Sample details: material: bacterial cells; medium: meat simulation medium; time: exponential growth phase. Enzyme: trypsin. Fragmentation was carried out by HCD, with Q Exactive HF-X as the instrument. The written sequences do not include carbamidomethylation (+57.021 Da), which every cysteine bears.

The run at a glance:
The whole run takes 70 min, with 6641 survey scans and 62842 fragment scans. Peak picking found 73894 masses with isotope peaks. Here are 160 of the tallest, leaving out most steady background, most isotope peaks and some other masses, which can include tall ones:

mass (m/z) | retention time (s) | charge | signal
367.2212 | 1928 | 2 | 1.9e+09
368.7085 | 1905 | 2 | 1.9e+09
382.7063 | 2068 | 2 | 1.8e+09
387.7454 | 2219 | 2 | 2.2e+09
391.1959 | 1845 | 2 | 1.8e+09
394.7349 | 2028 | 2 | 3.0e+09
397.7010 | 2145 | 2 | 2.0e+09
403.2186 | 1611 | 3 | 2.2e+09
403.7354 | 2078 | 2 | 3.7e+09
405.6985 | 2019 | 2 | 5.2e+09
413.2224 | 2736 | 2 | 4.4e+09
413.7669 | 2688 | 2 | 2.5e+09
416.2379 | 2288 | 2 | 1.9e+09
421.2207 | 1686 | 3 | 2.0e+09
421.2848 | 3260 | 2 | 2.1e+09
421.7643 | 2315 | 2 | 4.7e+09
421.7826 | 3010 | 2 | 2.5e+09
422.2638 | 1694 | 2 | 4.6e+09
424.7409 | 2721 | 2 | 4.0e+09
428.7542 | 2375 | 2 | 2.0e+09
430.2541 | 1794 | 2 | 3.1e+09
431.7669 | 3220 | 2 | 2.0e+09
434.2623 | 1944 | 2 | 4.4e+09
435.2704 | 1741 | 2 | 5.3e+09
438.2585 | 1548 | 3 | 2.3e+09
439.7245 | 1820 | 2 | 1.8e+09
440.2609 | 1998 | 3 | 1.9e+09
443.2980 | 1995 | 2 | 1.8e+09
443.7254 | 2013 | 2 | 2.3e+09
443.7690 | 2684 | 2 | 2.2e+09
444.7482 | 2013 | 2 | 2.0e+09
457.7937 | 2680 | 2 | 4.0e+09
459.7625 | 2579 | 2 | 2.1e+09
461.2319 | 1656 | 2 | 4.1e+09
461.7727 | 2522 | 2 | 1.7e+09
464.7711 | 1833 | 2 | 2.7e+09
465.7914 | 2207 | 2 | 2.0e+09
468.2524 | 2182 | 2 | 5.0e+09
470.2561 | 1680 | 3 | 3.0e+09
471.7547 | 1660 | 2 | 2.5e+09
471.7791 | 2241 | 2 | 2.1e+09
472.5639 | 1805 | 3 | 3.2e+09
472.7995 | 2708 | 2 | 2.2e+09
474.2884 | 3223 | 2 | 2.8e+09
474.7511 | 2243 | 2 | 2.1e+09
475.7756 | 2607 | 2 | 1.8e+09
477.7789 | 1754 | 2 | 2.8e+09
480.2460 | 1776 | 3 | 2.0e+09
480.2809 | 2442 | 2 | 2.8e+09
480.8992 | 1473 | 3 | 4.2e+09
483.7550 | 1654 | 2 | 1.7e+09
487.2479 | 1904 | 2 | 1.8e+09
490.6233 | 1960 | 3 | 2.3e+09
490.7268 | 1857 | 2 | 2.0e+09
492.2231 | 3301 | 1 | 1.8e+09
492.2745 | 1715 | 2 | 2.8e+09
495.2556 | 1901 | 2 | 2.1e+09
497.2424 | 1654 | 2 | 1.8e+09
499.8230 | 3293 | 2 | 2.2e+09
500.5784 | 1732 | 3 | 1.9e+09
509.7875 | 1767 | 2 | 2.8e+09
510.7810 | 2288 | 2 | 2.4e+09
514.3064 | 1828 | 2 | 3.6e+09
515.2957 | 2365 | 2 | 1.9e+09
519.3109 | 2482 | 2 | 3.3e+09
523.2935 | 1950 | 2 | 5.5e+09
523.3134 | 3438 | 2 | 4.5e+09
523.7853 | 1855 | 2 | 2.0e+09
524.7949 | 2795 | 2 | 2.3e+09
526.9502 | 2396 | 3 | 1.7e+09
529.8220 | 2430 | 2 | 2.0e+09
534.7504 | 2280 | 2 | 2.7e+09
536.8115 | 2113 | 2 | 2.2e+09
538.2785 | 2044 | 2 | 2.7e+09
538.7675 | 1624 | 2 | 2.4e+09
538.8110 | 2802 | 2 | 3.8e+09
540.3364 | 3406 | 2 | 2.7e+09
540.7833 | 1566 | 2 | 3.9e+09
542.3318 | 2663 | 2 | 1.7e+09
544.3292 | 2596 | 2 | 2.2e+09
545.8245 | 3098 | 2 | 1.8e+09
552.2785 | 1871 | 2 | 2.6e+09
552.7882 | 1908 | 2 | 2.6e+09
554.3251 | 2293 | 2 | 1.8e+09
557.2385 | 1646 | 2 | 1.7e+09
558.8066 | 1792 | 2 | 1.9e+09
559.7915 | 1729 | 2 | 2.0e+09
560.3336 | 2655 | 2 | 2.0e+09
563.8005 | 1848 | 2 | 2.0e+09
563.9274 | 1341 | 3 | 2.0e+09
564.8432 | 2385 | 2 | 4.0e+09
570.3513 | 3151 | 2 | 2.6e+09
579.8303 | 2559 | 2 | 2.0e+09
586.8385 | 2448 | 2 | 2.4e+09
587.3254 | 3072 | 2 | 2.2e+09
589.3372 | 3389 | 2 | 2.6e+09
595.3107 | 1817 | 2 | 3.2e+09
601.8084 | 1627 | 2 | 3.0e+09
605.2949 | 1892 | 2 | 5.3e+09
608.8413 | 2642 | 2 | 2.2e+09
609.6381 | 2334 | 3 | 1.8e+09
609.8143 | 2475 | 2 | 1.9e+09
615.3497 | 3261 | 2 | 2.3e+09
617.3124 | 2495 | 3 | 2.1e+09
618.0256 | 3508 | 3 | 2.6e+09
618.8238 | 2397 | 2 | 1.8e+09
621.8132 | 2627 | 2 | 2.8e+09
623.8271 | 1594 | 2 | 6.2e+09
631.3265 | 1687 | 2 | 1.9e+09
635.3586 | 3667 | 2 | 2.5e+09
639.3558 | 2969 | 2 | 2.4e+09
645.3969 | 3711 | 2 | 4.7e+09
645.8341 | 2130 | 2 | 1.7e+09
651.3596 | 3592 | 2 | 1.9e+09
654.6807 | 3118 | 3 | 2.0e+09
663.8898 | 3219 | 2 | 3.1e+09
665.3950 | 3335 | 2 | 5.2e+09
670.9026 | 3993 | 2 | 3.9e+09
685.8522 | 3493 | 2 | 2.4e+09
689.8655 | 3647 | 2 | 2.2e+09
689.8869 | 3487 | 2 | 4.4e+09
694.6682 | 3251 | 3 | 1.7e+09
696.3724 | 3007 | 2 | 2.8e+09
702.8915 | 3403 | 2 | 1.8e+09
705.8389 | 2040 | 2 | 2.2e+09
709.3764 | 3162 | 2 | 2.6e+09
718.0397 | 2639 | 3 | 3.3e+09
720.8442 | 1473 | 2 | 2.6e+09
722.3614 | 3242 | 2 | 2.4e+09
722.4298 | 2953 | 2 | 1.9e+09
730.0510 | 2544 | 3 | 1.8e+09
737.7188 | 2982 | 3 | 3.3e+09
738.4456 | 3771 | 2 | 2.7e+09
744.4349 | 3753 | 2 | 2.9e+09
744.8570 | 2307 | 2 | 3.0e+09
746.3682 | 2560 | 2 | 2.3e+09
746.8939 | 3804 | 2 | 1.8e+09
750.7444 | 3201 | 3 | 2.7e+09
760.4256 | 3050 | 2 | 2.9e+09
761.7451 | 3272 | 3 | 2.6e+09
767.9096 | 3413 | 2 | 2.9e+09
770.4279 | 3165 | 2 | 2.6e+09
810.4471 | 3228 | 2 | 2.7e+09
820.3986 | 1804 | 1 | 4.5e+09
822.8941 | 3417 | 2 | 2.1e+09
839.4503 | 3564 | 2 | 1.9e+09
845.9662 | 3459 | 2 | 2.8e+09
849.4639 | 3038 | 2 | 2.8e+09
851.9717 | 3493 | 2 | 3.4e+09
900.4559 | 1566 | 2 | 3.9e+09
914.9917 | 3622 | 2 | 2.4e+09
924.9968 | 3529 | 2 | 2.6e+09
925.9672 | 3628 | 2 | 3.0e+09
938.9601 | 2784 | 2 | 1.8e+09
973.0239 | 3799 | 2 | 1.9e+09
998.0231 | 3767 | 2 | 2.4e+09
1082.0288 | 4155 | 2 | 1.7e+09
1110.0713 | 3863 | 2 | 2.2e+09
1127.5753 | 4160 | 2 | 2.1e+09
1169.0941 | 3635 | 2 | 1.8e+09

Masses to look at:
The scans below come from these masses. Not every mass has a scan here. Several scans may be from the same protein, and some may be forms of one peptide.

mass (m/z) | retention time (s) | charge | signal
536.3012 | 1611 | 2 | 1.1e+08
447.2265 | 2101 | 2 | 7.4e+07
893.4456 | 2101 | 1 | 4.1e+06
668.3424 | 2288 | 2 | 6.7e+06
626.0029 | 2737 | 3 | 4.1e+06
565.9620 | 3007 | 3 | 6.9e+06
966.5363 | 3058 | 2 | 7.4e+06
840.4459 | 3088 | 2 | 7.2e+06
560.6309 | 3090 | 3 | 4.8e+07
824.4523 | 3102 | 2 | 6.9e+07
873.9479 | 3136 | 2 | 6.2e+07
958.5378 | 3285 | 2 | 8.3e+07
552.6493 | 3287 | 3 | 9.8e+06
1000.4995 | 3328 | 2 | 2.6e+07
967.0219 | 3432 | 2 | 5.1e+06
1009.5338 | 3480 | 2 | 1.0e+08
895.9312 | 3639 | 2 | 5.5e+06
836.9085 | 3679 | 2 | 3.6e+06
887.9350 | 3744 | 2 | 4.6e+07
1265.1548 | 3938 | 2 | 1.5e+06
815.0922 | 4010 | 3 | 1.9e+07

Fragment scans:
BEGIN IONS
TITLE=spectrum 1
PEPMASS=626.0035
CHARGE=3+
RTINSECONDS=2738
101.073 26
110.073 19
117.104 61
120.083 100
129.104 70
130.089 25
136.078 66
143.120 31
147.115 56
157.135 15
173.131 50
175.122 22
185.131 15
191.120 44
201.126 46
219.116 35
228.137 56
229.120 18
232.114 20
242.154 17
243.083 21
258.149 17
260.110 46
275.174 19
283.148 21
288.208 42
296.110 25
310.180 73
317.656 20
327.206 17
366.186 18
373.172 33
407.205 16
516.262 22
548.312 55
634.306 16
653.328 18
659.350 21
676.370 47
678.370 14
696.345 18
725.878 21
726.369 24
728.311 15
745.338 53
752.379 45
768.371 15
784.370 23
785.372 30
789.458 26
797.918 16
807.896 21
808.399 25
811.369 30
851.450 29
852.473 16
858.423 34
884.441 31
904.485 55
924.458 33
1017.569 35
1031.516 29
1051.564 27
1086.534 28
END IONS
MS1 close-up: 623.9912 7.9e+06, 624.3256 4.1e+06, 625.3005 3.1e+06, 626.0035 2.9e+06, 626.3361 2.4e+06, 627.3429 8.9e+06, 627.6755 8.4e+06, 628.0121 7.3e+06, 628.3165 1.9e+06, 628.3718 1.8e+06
Match: KDMQNQLLDLQSSVQK at M+1
Match confidence: 0.99
Source protein: Quaternary amine transport ATP-binding protein (RAK27_16970, A0AAW9KDZ1)
Identified fragments:
| m/z | ion |
|---|---|
| 101.073 | immonium Q |
| 129.104 | y1-H2O |
| 130.089 | y1-NH3 |
| 147.115 | y1 |
| 258.149 | y2-NH3 |
| 275.174 | y2 |
| 373.172 | b6++ |
| 548.312 | y5 |
| 659.350 | y6-NH3 |
| 676.370 | y6 |
| 678.370 | y12-NH3++ |
| 728.311 | b6-NH3 |
| 745.338 | b6 |
| 789.458 | y7 |
| 858.423 | b7 |
| 904.485 | y8 |
| 1017.569 | y9 |
| 1086.534 | b9 |

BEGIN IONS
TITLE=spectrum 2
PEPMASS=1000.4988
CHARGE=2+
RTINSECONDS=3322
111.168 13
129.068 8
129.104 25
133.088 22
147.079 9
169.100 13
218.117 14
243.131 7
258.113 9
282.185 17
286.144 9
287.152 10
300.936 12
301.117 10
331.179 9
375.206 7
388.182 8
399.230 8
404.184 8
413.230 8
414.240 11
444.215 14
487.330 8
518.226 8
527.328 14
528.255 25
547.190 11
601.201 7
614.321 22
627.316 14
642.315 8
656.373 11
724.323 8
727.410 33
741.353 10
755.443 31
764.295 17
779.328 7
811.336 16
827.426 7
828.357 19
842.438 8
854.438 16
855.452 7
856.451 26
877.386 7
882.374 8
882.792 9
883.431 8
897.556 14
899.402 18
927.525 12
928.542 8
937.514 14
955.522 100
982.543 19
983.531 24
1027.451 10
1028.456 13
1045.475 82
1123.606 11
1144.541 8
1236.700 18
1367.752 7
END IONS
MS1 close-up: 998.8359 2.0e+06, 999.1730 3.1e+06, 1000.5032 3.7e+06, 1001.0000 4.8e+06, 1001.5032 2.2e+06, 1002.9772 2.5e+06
Match: AEKDGLIEVPAIMDNGEAGA
Match confidence: 0.99
Source protein: Aspartyl/glutamyl-tRNA(Asn/Gln) amidotransferase subunit C (gatC, A0AAW9JYV2)
Identified fragments:
| m/z | ion |
|---|---|
| 129.068 | y2-H2O |
| 147.079 | y2 |
| 169.100 | internal PA |
| 218.117 | y3 |
| 258.113 | internal GEA |
| 282.185 | internal PAI |
| 286.144 | internal DGL |
| 301.117 | internal NGE |
| 399.230 | internal DGLI |
| 404.184 | y5 |
| 413.230 | internal PAIM |
| 414.240 | internal KDGL |
| 444.215 | b4 |
| 518.226 | y6 |
| 528.255 | internal PAIMD |
| 614.321 | b6 |
| 727.410 | b7 |
| 764.295 | y8 |
| 827.426 | b16++ |
| 856.451 | b8 |
| 877.386 | y9 |
| 883.431 | b17-NH3++ |
| 927.525 | a9 |
| 937.514 | b9-H2O |
| 955.522 | b9 |
| 1027.451 | y11-H2O |
| 1028.456 | y11-NH3 |
| 1045.475 | y11 |
| 1123.606 | b11 |
| 1144.541 | y12 |
| 1236.700 | b12 |
| 1367.752 | b13 |

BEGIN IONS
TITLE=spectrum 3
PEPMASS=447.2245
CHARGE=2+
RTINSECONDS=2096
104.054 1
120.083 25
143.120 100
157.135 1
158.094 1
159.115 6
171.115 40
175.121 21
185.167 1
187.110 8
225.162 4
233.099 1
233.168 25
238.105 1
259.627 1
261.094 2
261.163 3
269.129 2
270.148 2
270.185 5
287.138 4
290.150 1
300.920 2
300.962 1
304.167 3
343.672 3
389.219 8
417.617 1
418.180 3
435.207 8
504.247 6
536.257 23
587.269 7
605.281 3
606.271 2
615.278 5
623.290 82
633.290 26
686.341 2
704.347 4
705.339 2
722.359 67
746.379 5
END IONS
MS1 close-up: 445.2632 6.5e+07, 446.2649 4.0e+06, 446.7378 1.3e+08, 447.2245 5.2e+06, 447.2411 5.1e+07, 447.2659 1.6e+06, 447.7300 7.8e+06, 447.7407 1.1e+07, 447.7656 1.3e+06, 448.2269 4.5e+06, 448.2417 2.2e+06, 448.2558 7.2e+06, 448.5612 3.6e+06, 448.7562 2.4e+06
Match: FIEDVDR
Match confidence: 0.90
Source protein: Quaternary amine transport ATP-binding protein (RAK27_16970, A0AAW9KDZ1)
Identified fragments:
| m/z | ion |
|---|---|
| 120.083 | immonium F |
| 158.094 | y1-NH3 |
| 175.121 | y1 |
| 233.168 | a2 |
| 261.163 | b2 |
| 290.150 | y2 |
| 389.219 | y3 |
| 504.247 | y4 |
| 615.278 | y5-H2O |
| 633.290 | y5 |
| 746.379 | y6 |
Looks chimeric with: GIVSTMER, 2+, precursor 446.74. Ions: b2 171.115, b3 270.185, y2 304.167, y3 435.207, y4 536.257, y5 623.290, y6 722.359

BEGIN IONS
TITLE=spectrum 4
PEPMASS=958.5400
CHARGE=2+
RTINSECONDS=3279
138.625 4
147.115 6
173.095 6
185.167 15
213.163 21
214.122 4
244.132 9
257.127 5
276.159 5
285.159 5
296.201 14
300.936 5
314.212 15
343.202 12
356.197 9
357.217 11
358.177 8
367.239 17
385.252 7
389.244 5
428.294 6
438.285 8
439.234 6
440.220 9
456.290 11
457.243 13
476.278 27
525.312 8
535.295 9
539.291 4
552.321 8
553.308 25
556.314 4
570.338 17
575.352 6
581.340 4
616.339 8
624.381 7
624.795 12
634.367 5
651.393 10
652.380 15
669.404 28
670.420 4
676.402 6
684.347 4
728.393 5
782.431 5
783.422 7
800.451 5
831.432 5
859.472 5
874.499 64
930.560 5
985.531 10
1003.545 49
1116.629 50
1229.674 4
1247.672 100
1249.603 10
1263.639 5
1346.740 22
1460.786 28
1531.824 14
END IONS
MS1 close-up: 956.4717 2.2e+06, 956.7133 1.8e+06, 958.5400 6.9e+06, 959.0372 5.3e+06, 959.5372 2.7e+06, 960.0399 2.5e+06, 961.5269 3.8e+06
Match: VLTAANVMIEPTTVSLEK
Match confidence: 0.99
Source protein: Quaternary amine transport ATP-binding protein (RAK27_16970, A0AAW9KDZ1)
Identified fragments:
| m/z | ion |
|---|---|
| 147.115 | y1 |
| 173.095 | internal TA |
| 185.167 | a2 |
| 213.163 | b2 |
| 214.122 | internal NV |
| 244.132 | internal TAA |
| 257.127 | internal AAN |
| 276.159 | y2 |
| 285.159 | internal ANV |
| 296.201 | b3-H2O |
| 314.212 | b3 |
| 356.197 | internal AANV |
| 357.217 | internal LTAA |
| 358.177 | internal TAAN |
| 367.239 | b4-H2O |
| 385.252 | b4 |
| 389.244 | y3 |
| 428.294 | a5 |
| 456.290 | b5 |
| 476.278 | y4 |
| 552.321 | b6-H2O |
| 553.308 | b6-NH3 |
| 570.338 | b6 |
| 575.352 | y5 |
| 651.393 | b7-H2O |
| 652.380 | b7-NH3 |
| 669.404 | b7 |
| 676.402 | y6 |
| 782.431 | b8-H2O |
| 783.422 | b8-NH3 |
| 800.451 | b8 |
| 874.499 | y8 |
| 985.531 | y9-H2O |
| 1003.545 | y9 |
| 1116.629 | y10 |
| 1247.672 | y11 |
| 1346.740 | y12 |
| 1460.786 | y13 |
| 1531.824 | y14 |

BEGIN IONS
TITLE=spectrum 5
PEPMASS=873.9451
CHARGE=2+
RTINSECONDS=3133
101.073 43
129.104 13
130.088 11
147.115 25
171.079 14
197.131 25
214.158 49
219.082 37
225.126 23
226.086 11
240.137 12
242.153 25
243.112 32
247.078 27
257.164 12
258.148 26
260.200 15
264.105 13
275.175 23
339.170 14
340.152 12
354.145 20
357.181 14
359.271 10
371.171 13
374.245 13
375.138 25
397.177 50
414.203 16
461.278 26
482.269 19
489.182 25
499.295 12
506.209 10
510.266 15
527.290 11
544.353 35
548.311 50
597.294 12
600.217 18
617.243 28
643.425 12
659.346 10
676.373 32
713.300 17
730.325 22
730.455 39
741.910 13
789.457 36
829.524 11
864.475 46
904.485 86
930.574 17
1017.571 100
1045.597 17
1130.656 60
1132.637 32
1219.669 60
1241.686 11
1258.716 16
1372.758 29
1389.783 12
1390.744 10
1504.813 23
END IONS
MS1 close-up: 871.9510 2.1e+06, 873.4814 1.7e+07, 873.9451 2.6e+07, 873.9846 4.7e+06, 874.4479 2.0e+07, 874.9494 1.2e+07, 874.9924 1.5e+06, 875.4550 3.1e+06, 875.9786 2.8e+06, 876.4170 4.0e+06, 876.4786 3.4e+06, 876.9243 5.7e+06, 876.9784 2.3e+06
Match: DMQNQLLDLQSSVQK
Match confidence: 0.90
Source protein: Quaternary amine transport ATP-binding protein (RAK27_16970, A0AAW9KDZ1)
Identified fragments:
| m/z | ion |
|---|---|
| 101.073 | immonium Q |
| 129.104 | y1-H2O |
| 130.088 | y1-NH3 |
| 147.115 | y1 |
| 214.158 | internal QL-CO |
| 219.082 | a2 |
| 242.153 | internal QL |
| 243.112 | internal QN |
| 247.078 | b2 |
| 257.164 | y2-H2O |
| 258.148 | y2-NH3 |
| 275.175 | y2 |
| 357.181 | internal DLQ |
| 371.171 | internal QNQ |
| 374.245 | y3 |
| 375.138 | b3 |
| 461.278 | y4 |
| 489.182 | b4 |
| 548.311 | y5 |
| 600.217 | b5-NH3 |
| 617.243 | b5 |
| 659.346 | y6-NH3 |
| 676.373 | y6 |
| 713.300 | b6-NH3 |
| 730.325 | b6 |
| 741.910 | y13-H2O++ |
| 789.457 | y7 |
| 904.485 | y8 |
| 1017.571 | y9 |
| 1130.656 | y10 |
| 1241.686 | y11-NH3 |
| 1258.716 | y11 |
| 1372.758 | y12 |

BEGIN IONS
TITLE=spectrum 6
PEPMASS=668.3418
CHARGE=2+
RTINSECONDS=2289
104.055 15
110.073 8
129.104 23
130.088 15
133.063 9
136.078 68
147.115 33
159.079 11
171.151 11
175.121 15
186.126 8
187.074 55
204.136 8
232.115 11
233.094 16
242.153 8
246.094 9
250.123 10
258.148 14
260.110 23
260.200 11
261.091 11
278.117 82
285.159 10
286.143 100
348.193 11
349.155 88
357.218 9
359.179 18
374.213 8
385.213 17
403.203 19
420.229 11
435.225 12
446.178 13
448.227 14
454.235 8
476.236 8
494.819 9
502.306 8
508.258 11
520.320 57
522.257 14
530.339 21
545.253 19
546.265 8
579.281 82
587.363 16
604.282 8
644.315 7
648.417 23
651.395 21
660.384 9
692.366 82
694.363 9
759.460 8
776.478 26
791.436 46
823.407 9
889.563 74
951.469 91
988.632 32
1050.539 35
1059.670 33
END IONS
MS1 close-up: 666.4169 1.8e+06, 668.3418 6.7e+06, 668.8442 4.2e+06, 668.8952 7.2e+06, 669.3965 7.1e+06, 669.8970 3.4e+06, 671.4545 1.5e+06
Match: GEVVCVIGSSGSGK
Match confidence: 0.99
Source protein: Amino acid ABC transporter ATP-binding protein (RAK27_03910, A0AAW9JZP8)
Identified fragments:
| m/z | ion |
|---|---|
| 129.104 | y1-H2O |
| 130.088 | y1-NH3 |
| 147.115 | y1 |
| 159.079 | a2 |
| 186.126 | y2-H2O |
| 187.074 | b2 |
| 204.136 | y2 |
| 232.115 | internal VC-CO |
| 258.148 | a3 |
| 260.110 | internal VC |
| 286.143 | b3 |
| 348.193 | y4 |
| 357.218 | a4 |
| 359.179 | internal VVC |
| 385.213 | b4 |
| 435.225 | y5 |
| 476.236 | y10++ |
| 522.257 | y6 |
| 579.281 | y7 |
| 644.315 | b6 |
| 692.366 | y8 |
| 791.436 | y9 |
| 951.469 | y10 |
| 1050.539 | y11 |
Looks chimeric with: YNAVLQKPYIK, 2+, precursor 668.90. Ions: y2 260.200, b2 278.117, b3 349.155, b4 448.227, y4 520.320, y5 648.417, y6 776.478, y7 889.563, y8 988.632, y9 1059.670

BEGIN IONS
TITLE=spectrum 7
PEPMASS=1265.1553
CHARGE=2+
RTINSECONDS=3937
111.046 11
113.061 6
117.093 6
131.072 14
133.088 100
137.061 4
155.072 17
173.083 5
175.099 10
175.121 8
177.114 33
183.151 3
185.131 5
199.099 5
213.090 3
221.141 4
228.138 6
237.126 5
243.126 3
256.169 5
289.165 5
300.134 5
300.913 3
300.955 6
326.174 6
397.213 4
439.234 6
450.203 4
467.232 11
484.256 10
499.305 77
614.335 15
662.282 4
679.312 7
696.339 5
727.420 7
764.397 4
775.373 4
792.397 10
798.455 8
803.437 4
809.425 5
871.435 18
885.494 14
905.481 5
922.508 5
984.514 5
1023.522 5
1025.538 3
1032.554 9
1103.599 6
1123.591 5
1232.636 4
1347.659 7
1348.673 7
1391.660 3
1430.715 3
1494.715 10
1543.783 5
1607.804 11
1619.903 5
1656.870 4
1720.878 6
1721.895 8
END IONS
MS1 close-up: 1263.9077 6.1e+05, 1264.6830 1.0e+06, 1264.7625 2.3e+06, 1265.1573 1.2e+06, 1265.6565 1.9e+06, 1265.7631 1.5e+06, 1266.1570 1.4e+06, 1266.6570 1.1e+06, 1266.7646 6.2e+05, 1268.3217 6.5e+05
Match: ALANNPDILLM[+15.9949]DEAFSALDPLNR
Match confidence: 0.99
Source protein: Quaternary amine transport ATP-binding protein (RAK27_16970, A0AAW9KDZ1)
Identified fragments:
| m/z | ion |
|---|---|
| 175.121 | y1 |
| 185.131 | b2 |
| 213.090 | internal PD |
| 228.138 | internal LN |
| 256.169 | b3 |
| 289.165 | y2 |
| 300.134 | internal ANN |
| 326.174 | internal PDI |
| 397.213 | internal ALDP |
| 467.232 | b5-NH3 |
| 484.256 | b5 |
| 499.305 | y4 |
| 614.335 | y5 |
| 679.312 | b7-NH3 |
| 696.339 | b7 |
| 727.420 | y6 |
| 792.397 | b8-NH3 |
| 798.455 | y7 |
| 809.425 | b8 |
| 885.494 | y8 |
| 905.481 | b9-NH3 |
| 922.508 | b9 |
| 1023.522 | y18++ |
| 1032.554 | y9 |
| 1103.599 | y10 |
| 1232.636 | y11 |
| 1347.659 | y12 |
| 1348.673 | y12 isotope |
| 1430.715 | y13-CH4SO |
| 1494.715 | y13 |
| 1607.804 | y14 |
| 1656.870 | y15-CH4SO |
| 1720.878 | y15 |
| 1721.895 | y15 isotope |

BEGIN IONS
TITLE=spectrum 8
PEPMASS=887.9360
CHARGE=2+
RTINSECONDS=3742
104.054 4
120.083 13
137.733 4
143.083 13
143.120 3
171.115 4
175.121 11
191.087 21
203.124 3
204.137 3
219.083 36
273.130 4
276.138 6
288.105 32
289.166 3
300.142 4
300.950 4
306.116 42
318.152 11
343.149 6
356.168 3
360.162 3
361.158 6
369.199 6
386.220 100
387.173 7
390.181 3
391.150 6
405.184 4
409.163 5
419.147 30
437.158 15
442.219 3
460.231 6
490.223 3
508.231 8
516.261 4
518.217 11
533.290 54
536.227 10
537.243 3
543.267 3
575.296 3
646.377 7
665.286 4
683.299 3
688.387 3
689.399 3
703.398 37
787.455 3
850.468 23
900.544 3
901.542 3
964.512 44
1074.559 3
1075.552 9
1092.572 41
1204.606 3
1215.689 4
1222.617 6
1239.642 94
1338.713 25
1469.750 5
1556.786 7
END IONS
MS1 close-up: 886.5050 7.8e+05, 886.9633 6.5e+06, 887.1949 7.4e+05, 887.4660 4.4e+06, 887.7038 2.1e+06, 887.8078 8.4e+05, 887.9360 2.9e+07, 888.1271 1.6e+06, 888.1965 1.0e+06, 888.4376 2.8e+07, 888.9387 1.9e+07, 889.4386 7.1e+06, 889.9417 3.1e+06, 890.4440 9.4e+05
Match: SMSMVFQNFGLFPNR
Match confidence: 0.99
Source protein: Quaternary amine transport ATP-binding protein (RAK27_16970, A0AAW9KDZ1)
Identified fragments:
| m/z | ion |
|---|---|
| 104.054 | immonium M |
| 120.083 | immonium F |
| 143.120 | internal GL-CO |
| 171.115 | internal GL |
| 175.121 | y1 |
| 191.087 | a2 |
| 219.083 | b2 |
| 276.138 | internal FQ |
| 288.105 | b3-H2O |
| 289.166 | y2 |
| 300.142 | internal SMV-H2O |
| 306.116 | b3 |
| 318.152 | internal SMV |
| 386.220 | y3 |
| 390.181 | internal FQN |
| 409.163 | a4 |
| 419.147 | b4-H2O |
| 437.158 | b4 |
| 508.231 | a5 |
| 516.261 | y4-NH3 |
| 518.217 | b5-H2O |
| 533.290 | y4 |
| 536.227 | b5 |
| 646.377 | y5 |
| 665.286 | b6-H2O |
| 683.299 | b6 |
| 703.398 | y6 |
| 850.468 | y7 |
| 964.512 | y8 |
| 1075.552 | y9-NH3 |
| 1092.572 | y9 |
| 1222.617 | y10-NH3 |
| 1239.642 | y10 |
| 1338.713 | y11 |
| 1469.750 | y12 |
| 1556.786 | y13 |

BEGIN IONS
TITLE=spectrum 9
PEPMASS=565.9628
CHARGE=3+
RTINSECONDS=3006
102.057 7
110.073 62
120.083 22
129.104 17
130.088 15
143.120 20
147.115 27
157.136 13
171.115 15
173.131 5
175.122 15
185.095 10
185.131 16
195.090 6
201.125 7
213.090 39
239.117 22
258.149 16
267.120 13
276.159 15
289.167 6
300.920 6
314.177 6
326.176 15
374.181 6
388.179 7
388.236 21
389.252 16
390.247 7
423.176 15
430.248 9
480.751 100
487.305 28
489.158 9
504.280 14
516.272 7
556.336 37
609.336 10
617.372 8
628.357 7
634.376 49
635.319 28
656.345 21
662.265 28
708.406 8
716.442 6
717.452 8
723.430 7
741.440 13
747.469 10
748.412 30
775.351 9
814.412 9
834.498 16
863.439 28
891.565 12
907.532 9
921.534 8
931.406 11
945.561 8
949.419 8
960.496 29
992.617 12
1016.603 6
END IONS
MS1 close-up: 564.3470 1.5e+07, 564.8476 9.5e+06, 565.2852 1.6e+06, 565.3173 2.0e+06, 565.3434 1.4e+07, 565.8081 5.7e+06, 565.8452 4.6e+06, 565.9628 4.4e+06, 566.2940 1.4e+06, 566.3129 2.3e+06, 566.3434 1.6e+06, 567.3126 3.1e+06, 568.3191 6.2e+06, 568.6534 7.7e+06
Match: M[+15.9949]RDENLSSLFVVNR
Match confidence: 0.99
Source protein: Quaternary amine transport ATP-binding protein (RAK27_16970, A0AAW9KDZ1)
Identified fragments:
| m/z | ion |
|---|---|
| 102.057 | immonium E |
| 120.083 | immonium F |
| 175.122 | y1 |
| 289.167 | y2 |
| 388.179 | b6++ |
| 388.236 | y3 |
| 487.305 | y4 |
| 634.376 | y5 |
| 662.265 | b5 |
| 747.469 | y6 |
| 775.351 | b6 |
| 834.498 | y7 |
| 921.534 | y8 |
| 931.406 | b8-H2O |
| 949.419 | b8 |
| 1016.603 | y9-H2O |

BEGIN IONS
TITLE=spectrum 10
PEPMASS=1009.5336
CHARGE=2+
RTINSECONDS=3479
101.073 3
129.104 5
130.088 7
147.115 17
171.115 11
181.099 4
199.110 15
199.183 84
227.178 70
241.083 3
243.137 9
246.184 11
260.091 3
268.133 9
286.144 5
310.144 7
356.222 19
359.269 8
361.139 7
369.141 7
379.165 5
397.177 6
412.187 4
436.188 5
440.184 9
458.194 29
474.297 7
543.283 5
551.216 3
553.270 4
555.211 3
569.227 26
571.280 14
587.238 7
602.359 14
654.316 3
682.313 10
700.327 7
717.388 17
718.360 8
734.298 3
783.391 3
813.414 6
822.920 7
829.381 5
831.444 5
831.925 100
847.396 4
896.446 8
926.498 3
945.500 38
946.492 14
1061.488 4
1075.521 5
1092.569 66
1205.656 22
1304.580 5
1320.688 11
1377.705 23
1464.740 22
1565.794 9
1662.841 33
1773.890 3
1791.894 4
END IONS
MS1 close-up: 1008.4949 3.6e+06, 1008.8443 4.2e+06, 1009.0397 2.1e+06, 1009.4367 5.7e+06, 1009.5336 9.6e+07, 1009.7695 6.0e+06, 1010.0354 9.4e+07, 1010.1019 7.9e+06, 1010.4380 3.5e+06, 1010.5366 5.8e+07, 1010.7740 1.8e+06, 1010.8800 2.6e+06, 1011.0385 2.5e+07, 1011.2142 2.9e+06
Match: LIEPTSGDIFLDDQDLVK
Match confidence: 0.99
Source protein: Quaternary amine transport ATP-binding protein (RAK27_16970, A0AAW9KDZ1)
Identified fragments:
| m/z | ion |
|---|---|
| 101.073 | immonium Q |
| 129.104 | y1-H2O |
| 130.088 | y1-NH3 |
| 147.115 | y1 |
| 171.115 | internal PT-CO |
| 181.099 | internal PT-H2O |
| 199.110 | internal PT |
| 199.183 | a2 |
| 227.178 | b2 |
| 243.137 | internal IE |
| 246.184 | y2 |
| 260.091 | internal SGD |
| 268.133 | internal PTS-H2O |
| 286.144 | internal PTS |
| 356.222 | b3 |
| 359.269 | y3 |
| 361.139 | internal TSGD |
| 458.194 | internal PTSGD |
| 474.297 | y4 |
| 571.280 | internal PTSGDI |
| 602.359 | y5 |
| 717.388 | y6 |
| 783.391 | y14++ |
| 813.414 | b8 |
| 822.920 | y15-H2O++ |
| 831.925 | y15++ |
| 896.446 | y16++ |
| 926.498 | b9 |
| 945.500 | y8 |
| 1092.569 | y9 |
| 1205.656 | y10 |
| 1320.688 | y11 |
| 1377.705 | y12 |
| 1464.740 | y13 |
| 1565.794 | y14 |
| 1662.841 | y15 |
| 1773.890 | y16-H2O |
| 1791.894 | y16 |

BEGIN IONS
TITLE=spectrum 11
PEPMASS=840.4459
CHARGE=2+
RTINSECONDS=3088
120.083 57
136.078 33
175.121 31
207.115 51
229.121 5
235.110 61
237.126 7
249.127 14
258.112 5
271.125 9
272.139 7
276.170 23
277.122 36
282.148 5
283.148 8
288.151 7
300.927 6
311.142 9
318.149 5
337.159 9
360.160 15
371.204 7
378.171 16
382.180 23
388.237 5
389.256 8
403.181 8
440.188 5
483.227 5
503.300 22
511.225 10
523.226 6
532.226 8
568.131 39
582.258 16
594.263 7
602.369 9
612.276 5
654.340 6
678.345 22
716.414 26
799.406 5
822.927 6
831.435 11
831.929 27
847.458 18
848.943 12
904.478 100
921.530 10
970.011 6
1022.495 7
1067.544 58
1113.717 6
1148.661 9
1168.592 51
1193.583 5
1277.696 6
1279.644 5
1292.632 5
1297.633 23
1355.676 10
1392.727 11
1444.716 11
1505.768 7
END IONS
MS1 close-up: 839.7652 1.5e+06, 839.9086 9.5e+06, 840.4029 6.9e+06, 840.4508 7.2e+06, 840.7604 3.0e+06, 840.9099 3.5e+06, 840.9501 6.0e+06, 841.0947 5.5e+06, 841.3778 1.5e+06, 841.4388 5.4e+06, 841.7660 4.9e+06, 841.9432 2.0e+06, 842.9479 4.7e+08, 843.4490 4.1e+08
Relative to scan 9, this peptide measures about 15.99 Da lighter. Shared peaks include scan 9's y1, y3 and y8.
Match: MRDENLSSLFVVNR
Match confidence: 0.99
Source protein: Quaternary amine transport ATP-binding protein (RAK27_16970, A0AAW9KDZ1)
Identified fragments:
| m/z | ion |
|---|---|
| 120.083 | immonium F |
| 175.121 | y1 |
| 271.125 | b2-NH3 |
| 272.139 | y2-NH3 |
| 288.151 | b2 |
| 371.204 | y3-NH3 |
| 388.237 | y3 |
| 403.181 | b3 |
| 532.226 | b4 |
| 831.435 | precursor-H2O++ |
| 831.929 | precursor-NH3++ |
| 921.530 | y8 |
| 1148.661 | y10 |
| 1193.583 | b10 |
| 1277.696 | y11 |
| 1292.632 | b11 |
| 1392.727 | y12 |
| 1505.768 | b13 |
Looks chimeric with: AYFETYGMNVNITR, 2+, precursor 839.91. Ions: b2 235.110, y2 276.170, b3 382.180, y3 389.256, y4 503.300, b4 511.225, y5 602.369, b5 612.276, y6 716.414, y7 847.458, y8 904.478, y9 1067.544, y10 1168.592, y11 1297.633, y12 1444.716

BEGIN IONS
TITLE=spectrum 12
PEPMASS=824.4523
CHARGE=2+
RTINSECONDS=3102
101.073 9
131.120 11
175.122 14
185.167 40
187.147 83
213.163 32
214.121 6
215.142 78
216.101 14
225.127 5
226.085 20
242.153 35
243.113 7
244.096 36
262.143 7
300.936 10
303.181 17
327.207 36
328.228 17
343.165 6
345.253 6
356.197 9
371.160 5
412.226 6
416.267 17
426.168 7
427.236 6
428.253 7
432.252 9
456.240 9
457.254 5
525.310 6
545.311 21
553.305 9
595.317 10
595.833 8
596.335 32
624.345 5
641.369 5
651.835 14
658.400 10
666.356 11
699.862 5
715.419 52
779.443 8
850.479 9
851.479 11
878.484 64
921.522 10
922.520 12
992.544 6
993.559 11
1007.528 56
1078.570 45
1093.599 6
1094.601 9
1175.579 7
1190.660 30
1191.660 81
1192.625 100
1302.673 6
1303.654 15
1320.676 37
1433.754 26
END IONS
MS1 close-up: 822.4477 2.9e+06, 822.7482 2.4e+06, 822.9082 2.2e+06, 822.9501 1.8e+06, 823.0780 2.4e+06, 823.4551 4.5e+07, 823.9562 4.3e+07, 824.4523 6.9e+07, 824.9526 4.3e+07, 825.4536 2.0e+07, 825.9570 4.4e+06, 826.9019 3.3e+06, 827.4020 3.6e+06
Match: TILQNAEYGLEIQR
Match confidence: 0.99
Source protein: Quaternary amine transport ATP-binding protein (RAK27_16970, A0AAW9KDZ1)
Identified fragments:
| m/z | ion |
|---|---|
| 101.073 | immonium Q |
| 175.122 | y1 |
| 187.147 | a2 |
| 215.142 | b2 |
| 242.153 | internal LQ |
| 243.113 | internal QN |
| 303.181 | y2 |
| 328.228 | b3 |
| 356.197 | internal LQN |
| 416.267 | y3 |
| 427.236 | internal LQNA |
| 545.311 | y4 |
| 553.305 | b5-NH3 |
| 624.345 | b6-NH3 |
| 641.369 | b6 |
| 651.835 | y11-H2O++ |
| 658.400 | y5 |
| 715.419 | y6 |
| 878.484 | y7 |
| 1007.528 | y8 |
| 1078.570 | y9 |
| 1175.579 | y10-NH3 |
| 1302.673 | y11-H2O |
| 1303.654 | y11-NH3 |
| 1320.676 | y11 |
| 1433.754 | y12 |
Looks chimeric with: IVNEPTAAALAYGLDK, 2+, precursor 823.45. Ions: b2 213.163, y2 262.143, b3 327.207, y4 432.252, y5 595.317, y6 666.356, y7 779.443, y8 850.479, y9 921.522, y11 1093.599, y12 1190.660

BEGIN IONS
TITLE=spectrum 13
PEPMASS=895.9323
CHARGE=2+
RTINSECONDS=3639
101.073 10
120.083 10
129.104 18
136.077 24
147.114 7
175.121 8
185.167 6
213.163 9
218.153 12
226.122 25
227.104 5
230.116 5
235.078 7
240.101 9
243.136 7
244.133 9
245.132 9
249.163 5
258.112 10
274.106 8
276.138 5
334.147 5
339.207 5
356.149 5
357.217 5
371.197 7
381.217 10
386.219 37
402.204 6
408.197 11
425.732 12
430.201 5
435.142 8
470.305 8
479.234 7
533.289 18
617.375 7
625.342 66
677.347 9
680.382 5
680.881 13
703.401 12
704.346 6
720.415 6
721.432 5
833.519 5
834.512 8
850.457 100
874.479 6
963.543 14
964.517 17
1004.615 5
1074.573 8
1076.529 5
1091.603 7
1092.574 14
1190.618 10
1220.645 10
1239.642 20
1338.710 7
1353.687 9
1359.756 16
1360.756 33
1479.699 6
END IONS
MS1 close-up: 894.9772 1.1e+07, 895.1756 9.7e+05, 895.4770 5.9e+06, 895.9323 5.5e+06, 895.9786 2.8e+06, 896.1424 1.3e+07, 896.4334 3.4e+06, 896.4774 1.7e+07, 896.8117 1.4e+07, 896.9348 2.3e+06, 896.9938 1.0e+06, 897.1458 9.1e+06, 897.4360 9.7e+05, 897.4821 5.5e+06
Relative to scan 8, the neutral mass is about 15.99 Da heavier. Shared peaks include that scan's y3, y4, y6, y7, y8, y9, y10 and y11. Moved by the same mass: scan 8's b2 to 235.078.
Match: SM[+15.9949]SMVFQNFGLFPNR
Match confidence: 0.80
Also possible: SMSM[+15.9949]VFQNFGLFPNR, 0.20
The doubt is over which residue is modified.
Source protein: Quaternary amine transport ATP-binding protein (RAK27_16970, A0AAW9KDZ1)
Identified fragments (best match):
| m/z | ion |
|---|---|
| 101.073 | immonium Q |
| 120.083 | immonium F |
| 175.121 | y1 |
| 235.078 | b2 |
| 258.112 | b3-CH4SO |
| 386.219 | y3 |
| 425.732 | y7++ |
| 435.142 | b4-H2O |
| 533.289 | y4 |
| 703.401 | y6 |
| 850.457 | y7 |
| 964.517 | y8 |
| 1092.574 | y9 |
| 1239.642 | y10 |
| 1338.710 | y11 |
Looks chimeric with: DKLLFQESTQYLEQLPQPFYAK, 3+, precursor 896.14. Ions: y1 147.114, y2 218.153, b2 244.133, b3 357.217, y3 381.217, b4 470.305, b5 617.375, y5 625.342, b7 874.479, y8 963.543, y9 1091.603, b10 1190.618, y10 1220.645, b11 1353.687

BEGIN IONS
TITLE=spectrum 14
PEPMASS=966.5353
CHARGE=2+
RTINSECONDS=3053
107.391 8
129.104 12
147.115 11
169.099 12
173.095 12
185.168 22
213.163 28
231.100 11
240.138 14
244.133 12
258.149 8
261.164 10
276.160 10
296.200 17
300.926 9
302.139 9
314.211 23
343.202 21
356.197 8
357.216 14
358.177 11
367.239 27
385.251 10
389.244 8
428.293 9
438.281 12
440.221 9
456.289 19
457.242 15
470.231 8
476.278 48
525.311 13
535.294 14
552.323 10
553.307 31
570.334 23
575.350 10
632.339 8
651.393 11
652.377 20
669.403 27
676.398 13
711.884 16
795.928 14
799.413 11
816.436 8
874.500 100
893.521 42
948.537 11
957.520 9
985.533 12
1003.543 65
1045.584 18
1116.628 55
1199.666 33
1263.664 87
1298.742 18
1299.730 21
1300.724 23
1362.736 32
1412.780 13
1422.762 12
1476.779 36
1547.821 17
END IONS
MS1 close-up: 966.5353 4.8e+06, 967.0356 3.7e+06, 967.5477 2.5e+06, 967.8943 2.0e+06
Relative to scan 4, the neutral mass is about 15.99 Da heavier. The peaks in common include scan 4's y2, y3, y4, y5, y6, y8, y9 and y10. Shifted by that mass: scan 4's b8 to 816.436, y11 to 1263.664, y12 to 1362.736, y13 to 1476.779, y14 to 1547.821.
Match: VLTAANVM[+15.9949]IEPTTVSLEK
Match confidence: 0.99
Source protein: Quaternary amine transport ATP-binding protein (RAK27_16970, A0AAW9KDZ1)
Identified fragments:
| m/z | ion |
|---|---|
| 129.104 | y1-H2O |
| 147.115 | y1 |
| 173.095 | internal TA |
| 185.168 | a2 |
| 213.163 | b2 |
| 244.133 | internal TAA |
| 258.149 | y2-H2O |
| 276.160 | y2 |
| 296.200 | b3-H2O |
| 314.211 | b3 |
| 356.197 | internal AANV |
| 357.216 | internal LTAA |
| 358.177 | internal TAAN |
| 367.239 | b4-H2O |
| 385.251 | b4 |
| 389.244 | y3 |
| 428.293 | a5 |
| 438.281 | b5-H2O |
| 456.289 | b5 |
| 476.278 | y4 |
| 552.323 | b6-H2O |
| 553.307 | b6-NH3 |
| 570.334 | b6 |
| 575.350 | y5 |
| 632.339 | y11++ |
| 651.393 | b7-H2O |
| 652.377 | b7-NH3 |
| 669.403 | b7 |
| 676.398 | y6 |
| 799.413 | b8-NH3 |
| 816.436 | b8 |
| 874.500 | y8 |
| 957.520 | precursor-H2O++ |
| 985.533 | y9-H2O |
| 1003.543 | y9 |
| 1116.628 | y10 |
| 1199.666 | y11-CH4SO |
| 1263.664 | y11 |
| 1298.742 | y12-CH4SO |
| 1362.736 | y12 |
| 1412.780 | y13-CH4SO |
| 1476.779 | y13 |
| 1547.821 | y14 |

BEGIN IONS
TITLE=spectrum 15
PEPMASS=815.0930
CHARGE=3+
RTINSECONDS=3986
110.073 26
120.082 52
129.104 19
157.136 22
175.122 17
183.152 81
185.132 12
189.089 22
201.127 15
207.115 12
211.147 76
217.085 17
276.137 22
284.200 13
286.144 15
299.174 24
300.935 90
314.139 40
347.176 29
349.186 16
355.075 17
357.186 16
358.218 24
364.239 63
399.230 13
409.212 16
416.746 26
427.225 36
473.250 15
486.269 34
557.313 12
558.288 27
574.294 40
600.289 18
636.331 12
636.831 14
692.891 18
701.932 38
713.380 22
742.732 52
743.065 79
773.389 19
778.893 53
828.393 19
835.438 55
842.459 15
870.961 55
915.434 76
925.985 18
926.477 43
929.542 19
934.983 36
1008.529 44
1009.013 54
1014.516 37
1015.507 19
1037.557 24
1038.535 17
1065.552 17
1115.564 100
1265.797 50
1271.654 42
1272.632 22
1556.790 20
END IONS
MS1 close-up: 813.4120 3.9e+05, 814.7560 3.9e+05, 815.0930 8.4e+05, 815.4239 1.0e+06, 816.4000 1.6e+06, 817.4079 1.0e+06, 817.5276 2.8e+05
Match: no reliable match

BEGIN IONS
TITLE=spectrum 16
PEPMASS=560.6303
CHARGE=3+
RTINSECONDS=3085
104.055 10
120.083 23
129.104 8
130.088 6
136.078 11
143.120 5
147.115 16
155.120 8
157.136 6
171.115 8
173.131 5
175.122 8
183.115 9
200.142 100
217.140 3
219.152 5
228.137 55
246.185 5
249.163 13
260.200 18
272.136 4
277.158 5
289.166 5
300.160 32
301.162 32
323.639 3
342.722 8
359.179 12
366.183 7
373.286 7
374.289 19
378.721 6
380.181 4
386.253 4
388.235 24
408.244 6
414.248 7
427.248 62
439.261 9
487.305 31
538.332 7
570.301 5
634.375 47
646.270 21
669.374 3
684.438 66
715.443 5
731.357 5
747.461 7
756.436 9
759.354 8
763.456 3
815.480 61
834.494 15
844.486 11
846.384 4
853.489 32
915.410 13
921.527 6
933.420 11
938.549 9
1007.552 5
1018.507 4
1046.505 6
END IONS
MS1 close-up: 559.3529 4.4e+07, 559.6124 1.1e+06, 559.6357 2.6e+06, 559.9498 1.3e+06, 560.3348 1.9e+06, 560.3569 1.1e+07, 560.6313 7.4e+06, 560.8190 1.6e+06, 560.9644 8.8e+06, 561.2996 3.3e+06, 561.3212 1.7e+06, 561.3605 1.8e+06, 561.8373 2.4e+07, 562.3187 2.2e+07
Same neutral mass as scan 11, at another charge and at about the same time. Recurring here: that scan's y1, y3 and y8.
Match: MRDENLSSLFVVNR
Match confidence: 0.99
Source protein: Quaternary amine transport ATP-binding protein (RAK27_16970, A0AAW9KDZ1)
Identified fragments:
| m/z | ion |
|---|---|
| 104.055 | immonium M |
| 120.083 | immonium F |
| 175.122 | y1 |
| 272.136 | y2-NH3 |
| 289.166 | y2 |
| 323.639 | b5++ |
| 380.181 | b6++ |
| 388.235 | y3 |
| 487.305 | y4 |
| 634.375 | y5 |
| 646.270 | b5 |
| 731.357 | a6 |
| 747.461 | y6 |
| 759.354 | b6 |
| 834.494 | y7 |
| 846.384 | b7 |
| 915.410 | b8-H2O |
| 921.527 | y8 |
| 933.420 | b8 |
| 1018.507 | a9 |
| 1046.505 | b9 |

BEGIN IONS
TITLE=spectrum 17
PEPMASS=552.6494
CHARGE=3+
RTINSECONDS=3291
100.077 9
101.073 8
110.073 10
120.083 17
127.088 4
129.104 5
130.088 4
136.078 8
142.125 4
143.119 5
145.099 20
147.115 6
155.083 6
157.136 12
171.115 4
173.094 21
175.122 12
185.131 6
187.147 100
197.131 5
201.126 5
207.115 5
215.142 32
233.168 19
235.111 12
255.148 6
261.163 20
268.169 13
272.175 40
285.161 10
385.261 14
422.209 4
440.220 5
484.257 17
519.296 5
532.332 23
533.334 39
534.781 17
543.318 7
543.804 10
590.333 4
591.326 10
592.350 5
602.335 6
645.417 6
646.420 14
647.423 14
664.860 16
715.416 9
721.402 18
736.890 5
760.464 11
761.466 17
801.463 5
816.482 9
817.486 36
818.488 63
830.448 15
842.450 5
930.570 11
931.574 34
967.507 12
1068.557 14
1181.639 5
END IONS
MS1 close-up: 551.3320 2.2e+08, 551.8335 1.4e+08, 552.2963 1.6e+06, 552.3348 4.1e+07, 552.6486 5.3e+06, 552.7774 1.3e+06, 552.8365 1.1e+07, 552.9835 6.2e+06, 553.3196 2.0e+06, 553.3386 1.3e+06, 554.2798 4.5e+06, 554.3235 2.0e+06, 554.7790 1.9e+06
Match: TIIFITHDLNEALR
Match confidence: 0.99
Source protein: Quaternary amine transport ATP-binding protein (RAK27_16970, A0AAW9KDZ1)
Identified fragments:
| m/z | ion |
|---|---|
| 110.073 | immonium H |
| 120.083 | immonium F |
| 175.122 | y1 |
| 187.147 | a2 |
| 197.131 | b2-H2O |
| 215.142 | b2 |
| 484.257 | y8++ |
| 534.781 | y9++ |
| 591.326 | y10++ |
| 602.335 | y5 |
| 664.860 | y11++ |
| 715.416 | y6 |
| 721.402 | y12++ |
| 830.448 | y7 |
| 967.507 | y8 |
| 1068.557 | y9 |
| 1181.639 | y10 |

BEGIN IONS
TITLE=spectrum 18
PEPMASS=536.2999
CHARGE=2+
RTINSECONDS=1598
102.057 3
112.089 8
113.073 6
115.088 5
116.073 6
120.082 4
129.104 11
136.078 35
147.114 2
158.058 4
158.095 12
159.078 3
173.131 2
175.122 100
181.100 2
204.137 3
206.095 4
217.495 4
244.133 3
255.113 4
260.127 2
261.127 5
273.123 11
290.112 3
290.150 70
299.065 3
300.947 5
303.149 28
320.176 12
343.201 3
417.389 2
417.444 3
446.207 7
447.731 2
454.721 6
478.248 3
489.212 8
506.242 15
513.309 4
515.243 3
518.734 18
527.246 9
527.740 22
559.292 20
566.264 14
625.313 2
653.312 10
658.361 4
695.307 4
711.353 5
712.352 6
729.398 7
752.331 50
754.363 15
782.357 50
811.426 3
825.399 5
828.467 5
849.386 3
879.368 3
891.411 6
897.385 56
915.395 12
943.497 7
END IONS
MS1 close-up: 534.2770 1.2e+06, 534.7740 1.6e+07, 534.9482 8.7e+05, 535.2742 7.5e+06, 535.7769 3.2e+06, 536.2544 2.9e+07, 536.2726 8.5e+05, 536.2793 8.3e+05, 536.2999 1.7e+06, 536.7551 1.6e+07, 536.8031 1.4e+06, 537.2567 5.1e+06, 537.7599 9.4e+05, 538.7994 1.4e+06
Match: KDVAVPGTER
Match confidence: 0.99
Source protein: Aspartyl/glutamyl-tRNA(Asn/Gln) amidotransferase subunit C (gatC, A0AAW9JYV2)
Identified fragments:
| m/z | ion |
|---|---|
| 102.057 | immonium E |
| 112.089 | immonium R-NH3 |
| 158.095 | y1-NH3 |
| 175.122 | y1 |
| 244.133 | b2 |
| 343.201 | b3 |
| 513.309 | b5 |
| 559.292 | y5 |
| 658.361 | y6 |
| 729.398 | y7 |
| 828.467 | y8 |
| 943.497 | y9 |
Looks chimeric with: YRGEFEDR, 2+, precursor 536.25. Ions: y2 290.150, b2 320.176, b4 506.242, y4 566.264, b5 653.312, y5 695.307, y6 752.331, b6 782.357, b7 897.385

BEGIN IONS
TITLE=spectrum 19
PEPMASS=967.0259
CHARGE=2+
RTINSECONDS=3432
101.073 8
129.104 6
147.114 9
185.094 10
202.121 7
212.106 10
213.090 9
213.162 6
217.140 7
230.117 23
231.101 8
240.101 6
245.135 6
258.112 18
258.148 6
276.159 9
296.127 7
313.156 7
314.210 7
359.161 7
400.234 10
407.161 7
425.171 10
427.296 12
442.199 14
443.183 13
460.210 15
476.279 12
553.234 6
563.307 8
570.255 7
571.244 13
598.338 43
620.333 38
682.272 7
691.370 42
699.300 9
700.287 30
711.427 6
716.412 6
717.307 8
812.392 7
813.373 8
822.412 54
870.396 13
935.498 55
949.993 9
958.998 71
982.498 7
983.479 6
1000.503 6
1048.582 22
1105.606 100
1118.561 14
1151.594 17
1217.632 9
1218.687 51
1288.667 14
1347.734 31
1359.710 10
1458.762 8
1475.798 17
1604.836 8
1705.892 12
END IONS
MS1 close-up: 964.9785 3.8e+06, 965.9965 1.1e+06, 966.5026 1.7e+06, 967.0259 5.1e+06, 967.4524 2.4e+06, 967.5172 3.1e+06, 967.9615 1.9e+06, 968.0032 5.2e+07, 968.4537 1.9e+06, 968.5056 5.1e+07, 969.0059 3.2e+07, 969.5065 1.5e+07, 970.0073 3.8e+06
Match: VLTAAN[+0.9840]VM[+15.9949]IEPTTVSLEK
Match confidence: 0.30
Also possible: none of these, 0.70
Source protein: Quaternary amine transport ATP-binding protein (RAK27_16970, A0AAW9KDZ1), if the peptide is right
Identified fragments:
| m/z | ion |
|---|---|
| 129.104 | y1-H2O |
| 147.114 | y1 |
| 213.162 | b2 |
| 258.148 | y2-H2O |
| 276.159 | y2 |
| 314.210 | b3 |
| 476.279 | y4 |

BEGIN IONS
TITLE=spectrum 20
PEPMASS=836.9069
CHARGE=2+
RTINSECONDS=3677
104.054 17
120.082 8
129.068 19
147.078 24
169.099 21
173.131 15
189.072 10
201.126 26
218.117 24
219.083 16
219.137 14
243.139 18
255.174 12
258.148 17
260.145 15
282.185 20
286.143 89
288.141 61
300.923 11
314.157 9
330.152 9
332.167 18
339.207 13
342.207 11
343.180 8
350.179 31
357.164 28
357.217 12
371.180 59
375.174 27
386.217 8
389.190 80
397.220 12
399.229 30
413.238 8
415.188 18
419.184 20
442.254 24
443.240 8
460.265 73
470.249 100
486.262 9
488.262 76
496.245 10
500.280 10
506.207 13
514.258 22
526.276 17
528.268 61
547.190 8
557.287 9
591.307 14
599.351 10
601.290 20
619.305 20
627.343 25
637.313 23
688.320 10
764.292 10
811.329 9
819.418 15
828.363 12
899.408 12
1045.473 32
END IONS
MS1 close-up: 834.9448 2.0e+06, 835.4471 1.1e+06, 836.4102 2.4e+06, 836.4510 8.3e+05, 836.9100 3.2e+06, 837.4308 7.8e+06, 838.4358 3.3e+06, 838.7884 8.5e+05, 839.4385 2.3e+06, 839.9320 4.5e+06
Match: DGLIEVPAIMDNGEAGA at M+1
Match confidence: 0.80
Also possible: none of these, 0.20
Source protein: Aspartyl/glutamyl-tRNA(Asn/Gln) amidotransferase subunit C (gatC, A0AAW9JYV2), if the peptide is right
Identified fragments:
| m/z | ion |
|---|---|
| 104.054 | immonium M |
| 129.068 | y2-H2O |
| 147.078 | y2 |
| 218.117 | y3 |
| 258.148 | a3 |
| 282.185 | internal PAI |
| 286.143 | b3 |
| 342.207 | internal IEV |
| 399.229 | b4 |
| 500.280 | a5 |
| 528.268 | b5 |
| 599.351 | a6 |
| 627.343 | b6 |
| 764.292 | y8 |
| 1045.473 | y11 |

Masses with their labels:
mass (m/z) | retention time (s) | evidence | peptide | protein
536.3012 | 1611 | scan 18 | KDVAVPGTER | gatC
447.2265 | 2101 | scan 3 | FIEDVDR | Quaternary amine transport ATP-binding protein (A0AAW9KDZ1)
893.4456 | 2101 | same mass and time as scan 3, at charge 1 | FIEDVDR | Quaternary amine transport ATP-binding protein (A0AAW9KDZ1)
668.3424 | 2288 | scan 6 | GEVVCVIGSSGSGK | Amino acid ABC transporter ATP-binding protein (A0AAW9JZP8)
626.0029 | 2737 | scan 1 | KDMQNQLLDLQSSVQK at M+1 | Quaternary amine transport ATP-binding protein (A0AAW9KDZ1)
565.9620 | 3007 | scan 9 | M[+15.9949]RDENLSSLFVVNR | Quaternary amine transport ATP-binding protein (A0AAW9KDZ1)
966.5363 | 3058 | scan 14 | VLTAANVM[+15.9949]IEPTTVSLEK | Quaternary amine transport ATP-binding protein (A0AAW9KDZ1)
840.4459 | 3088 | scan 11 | MRDENLSSLFVVNR | Quaternary amine transport ATP-binding protein (A0AAW9KDZ1)
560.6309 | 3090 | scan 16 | MRDENLSSLFVVNR | Quaternary amine transport ATP-binding protein (A0AAW9KDZ1)
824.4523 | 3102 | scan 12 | TILQNAEYGLEIQR | Quaternary amine transport ATP-binding protein (A0AAW9KDZ1)
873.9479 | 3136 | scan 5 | DMQNQLLDLQSSVQK | Quaternary amine transport ATP-binding protein (A0AAW9KDZ1)
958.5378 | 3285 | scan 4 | VLTAANVMIEPTTVSLEK | Quaternary amine transport ATP-binding protein (A0AAW9KDZ1)
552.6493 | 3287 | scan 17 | TIIFITHDLNEALR | Quaternary amine transport ATP-binding protein (A0AAW9KDZ1)
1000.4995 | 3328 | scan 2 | AEKDGLIEVPAIMDNGEAGA | gatC
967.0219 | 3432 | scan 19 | VLTAAN[+0.9840]VM[+15.9949]IEPTTVSLEK (only a guess) | Quaternary amine transport ATP-binding protein (A0AAW9KDZ1), if the peptide is right
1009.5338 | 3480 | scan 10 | LIEPTSGDIFLDDQDLVK | Quaternary amine transport ATP-binding protein (A0AAW9KDZ1)
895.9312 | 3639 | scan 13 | SM[+15.9949]SMVFQNFGLFPNR (site uncertain) | Quaternary amine transport ATP-binding protein (A0AAW9KDZ1)
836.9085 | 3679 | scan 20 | DGLIEVPAIMDNGEAGA at M+1 (uncertain) | gatC, if the peptide is right
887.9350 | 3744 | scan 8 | SMSMVFQNFGLFPNR | Quaternary amine transport ATP-binding protein (A0AAW9KDZ1)
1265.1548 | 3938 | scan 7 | ALANNPDILLM[+15.9949]DEAFSALDPLNR | Quaternary amine transport ATP-binding protein (A0AAW9KDZ1)
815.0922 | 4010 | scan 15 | unknown | -

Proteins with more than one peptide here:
- Scans 1, 3, 4, 5, 7, 8, 9, 10, 11, 12, 13, 14, 16 and 17: 10 peptides of Quaternary amine transport ATP-binding protein (RAK27_16970, A0AAW9KDZ1). These scans cover residues 76-93, 106-134, 177-229, 263-269, 272-289 and 299-312 of its 397 residues. Scan 19 may belong here too.
- Scans 2 and 18: 2 peptides of Aspartyl/glutamyl-tRNA(Asn/Gln) amidotransferase subunit C (gatC, A0AAW9JYV2). These scans cover residues 64-73 and 82-101 of its 101 residues. Scan 20 may belong here too.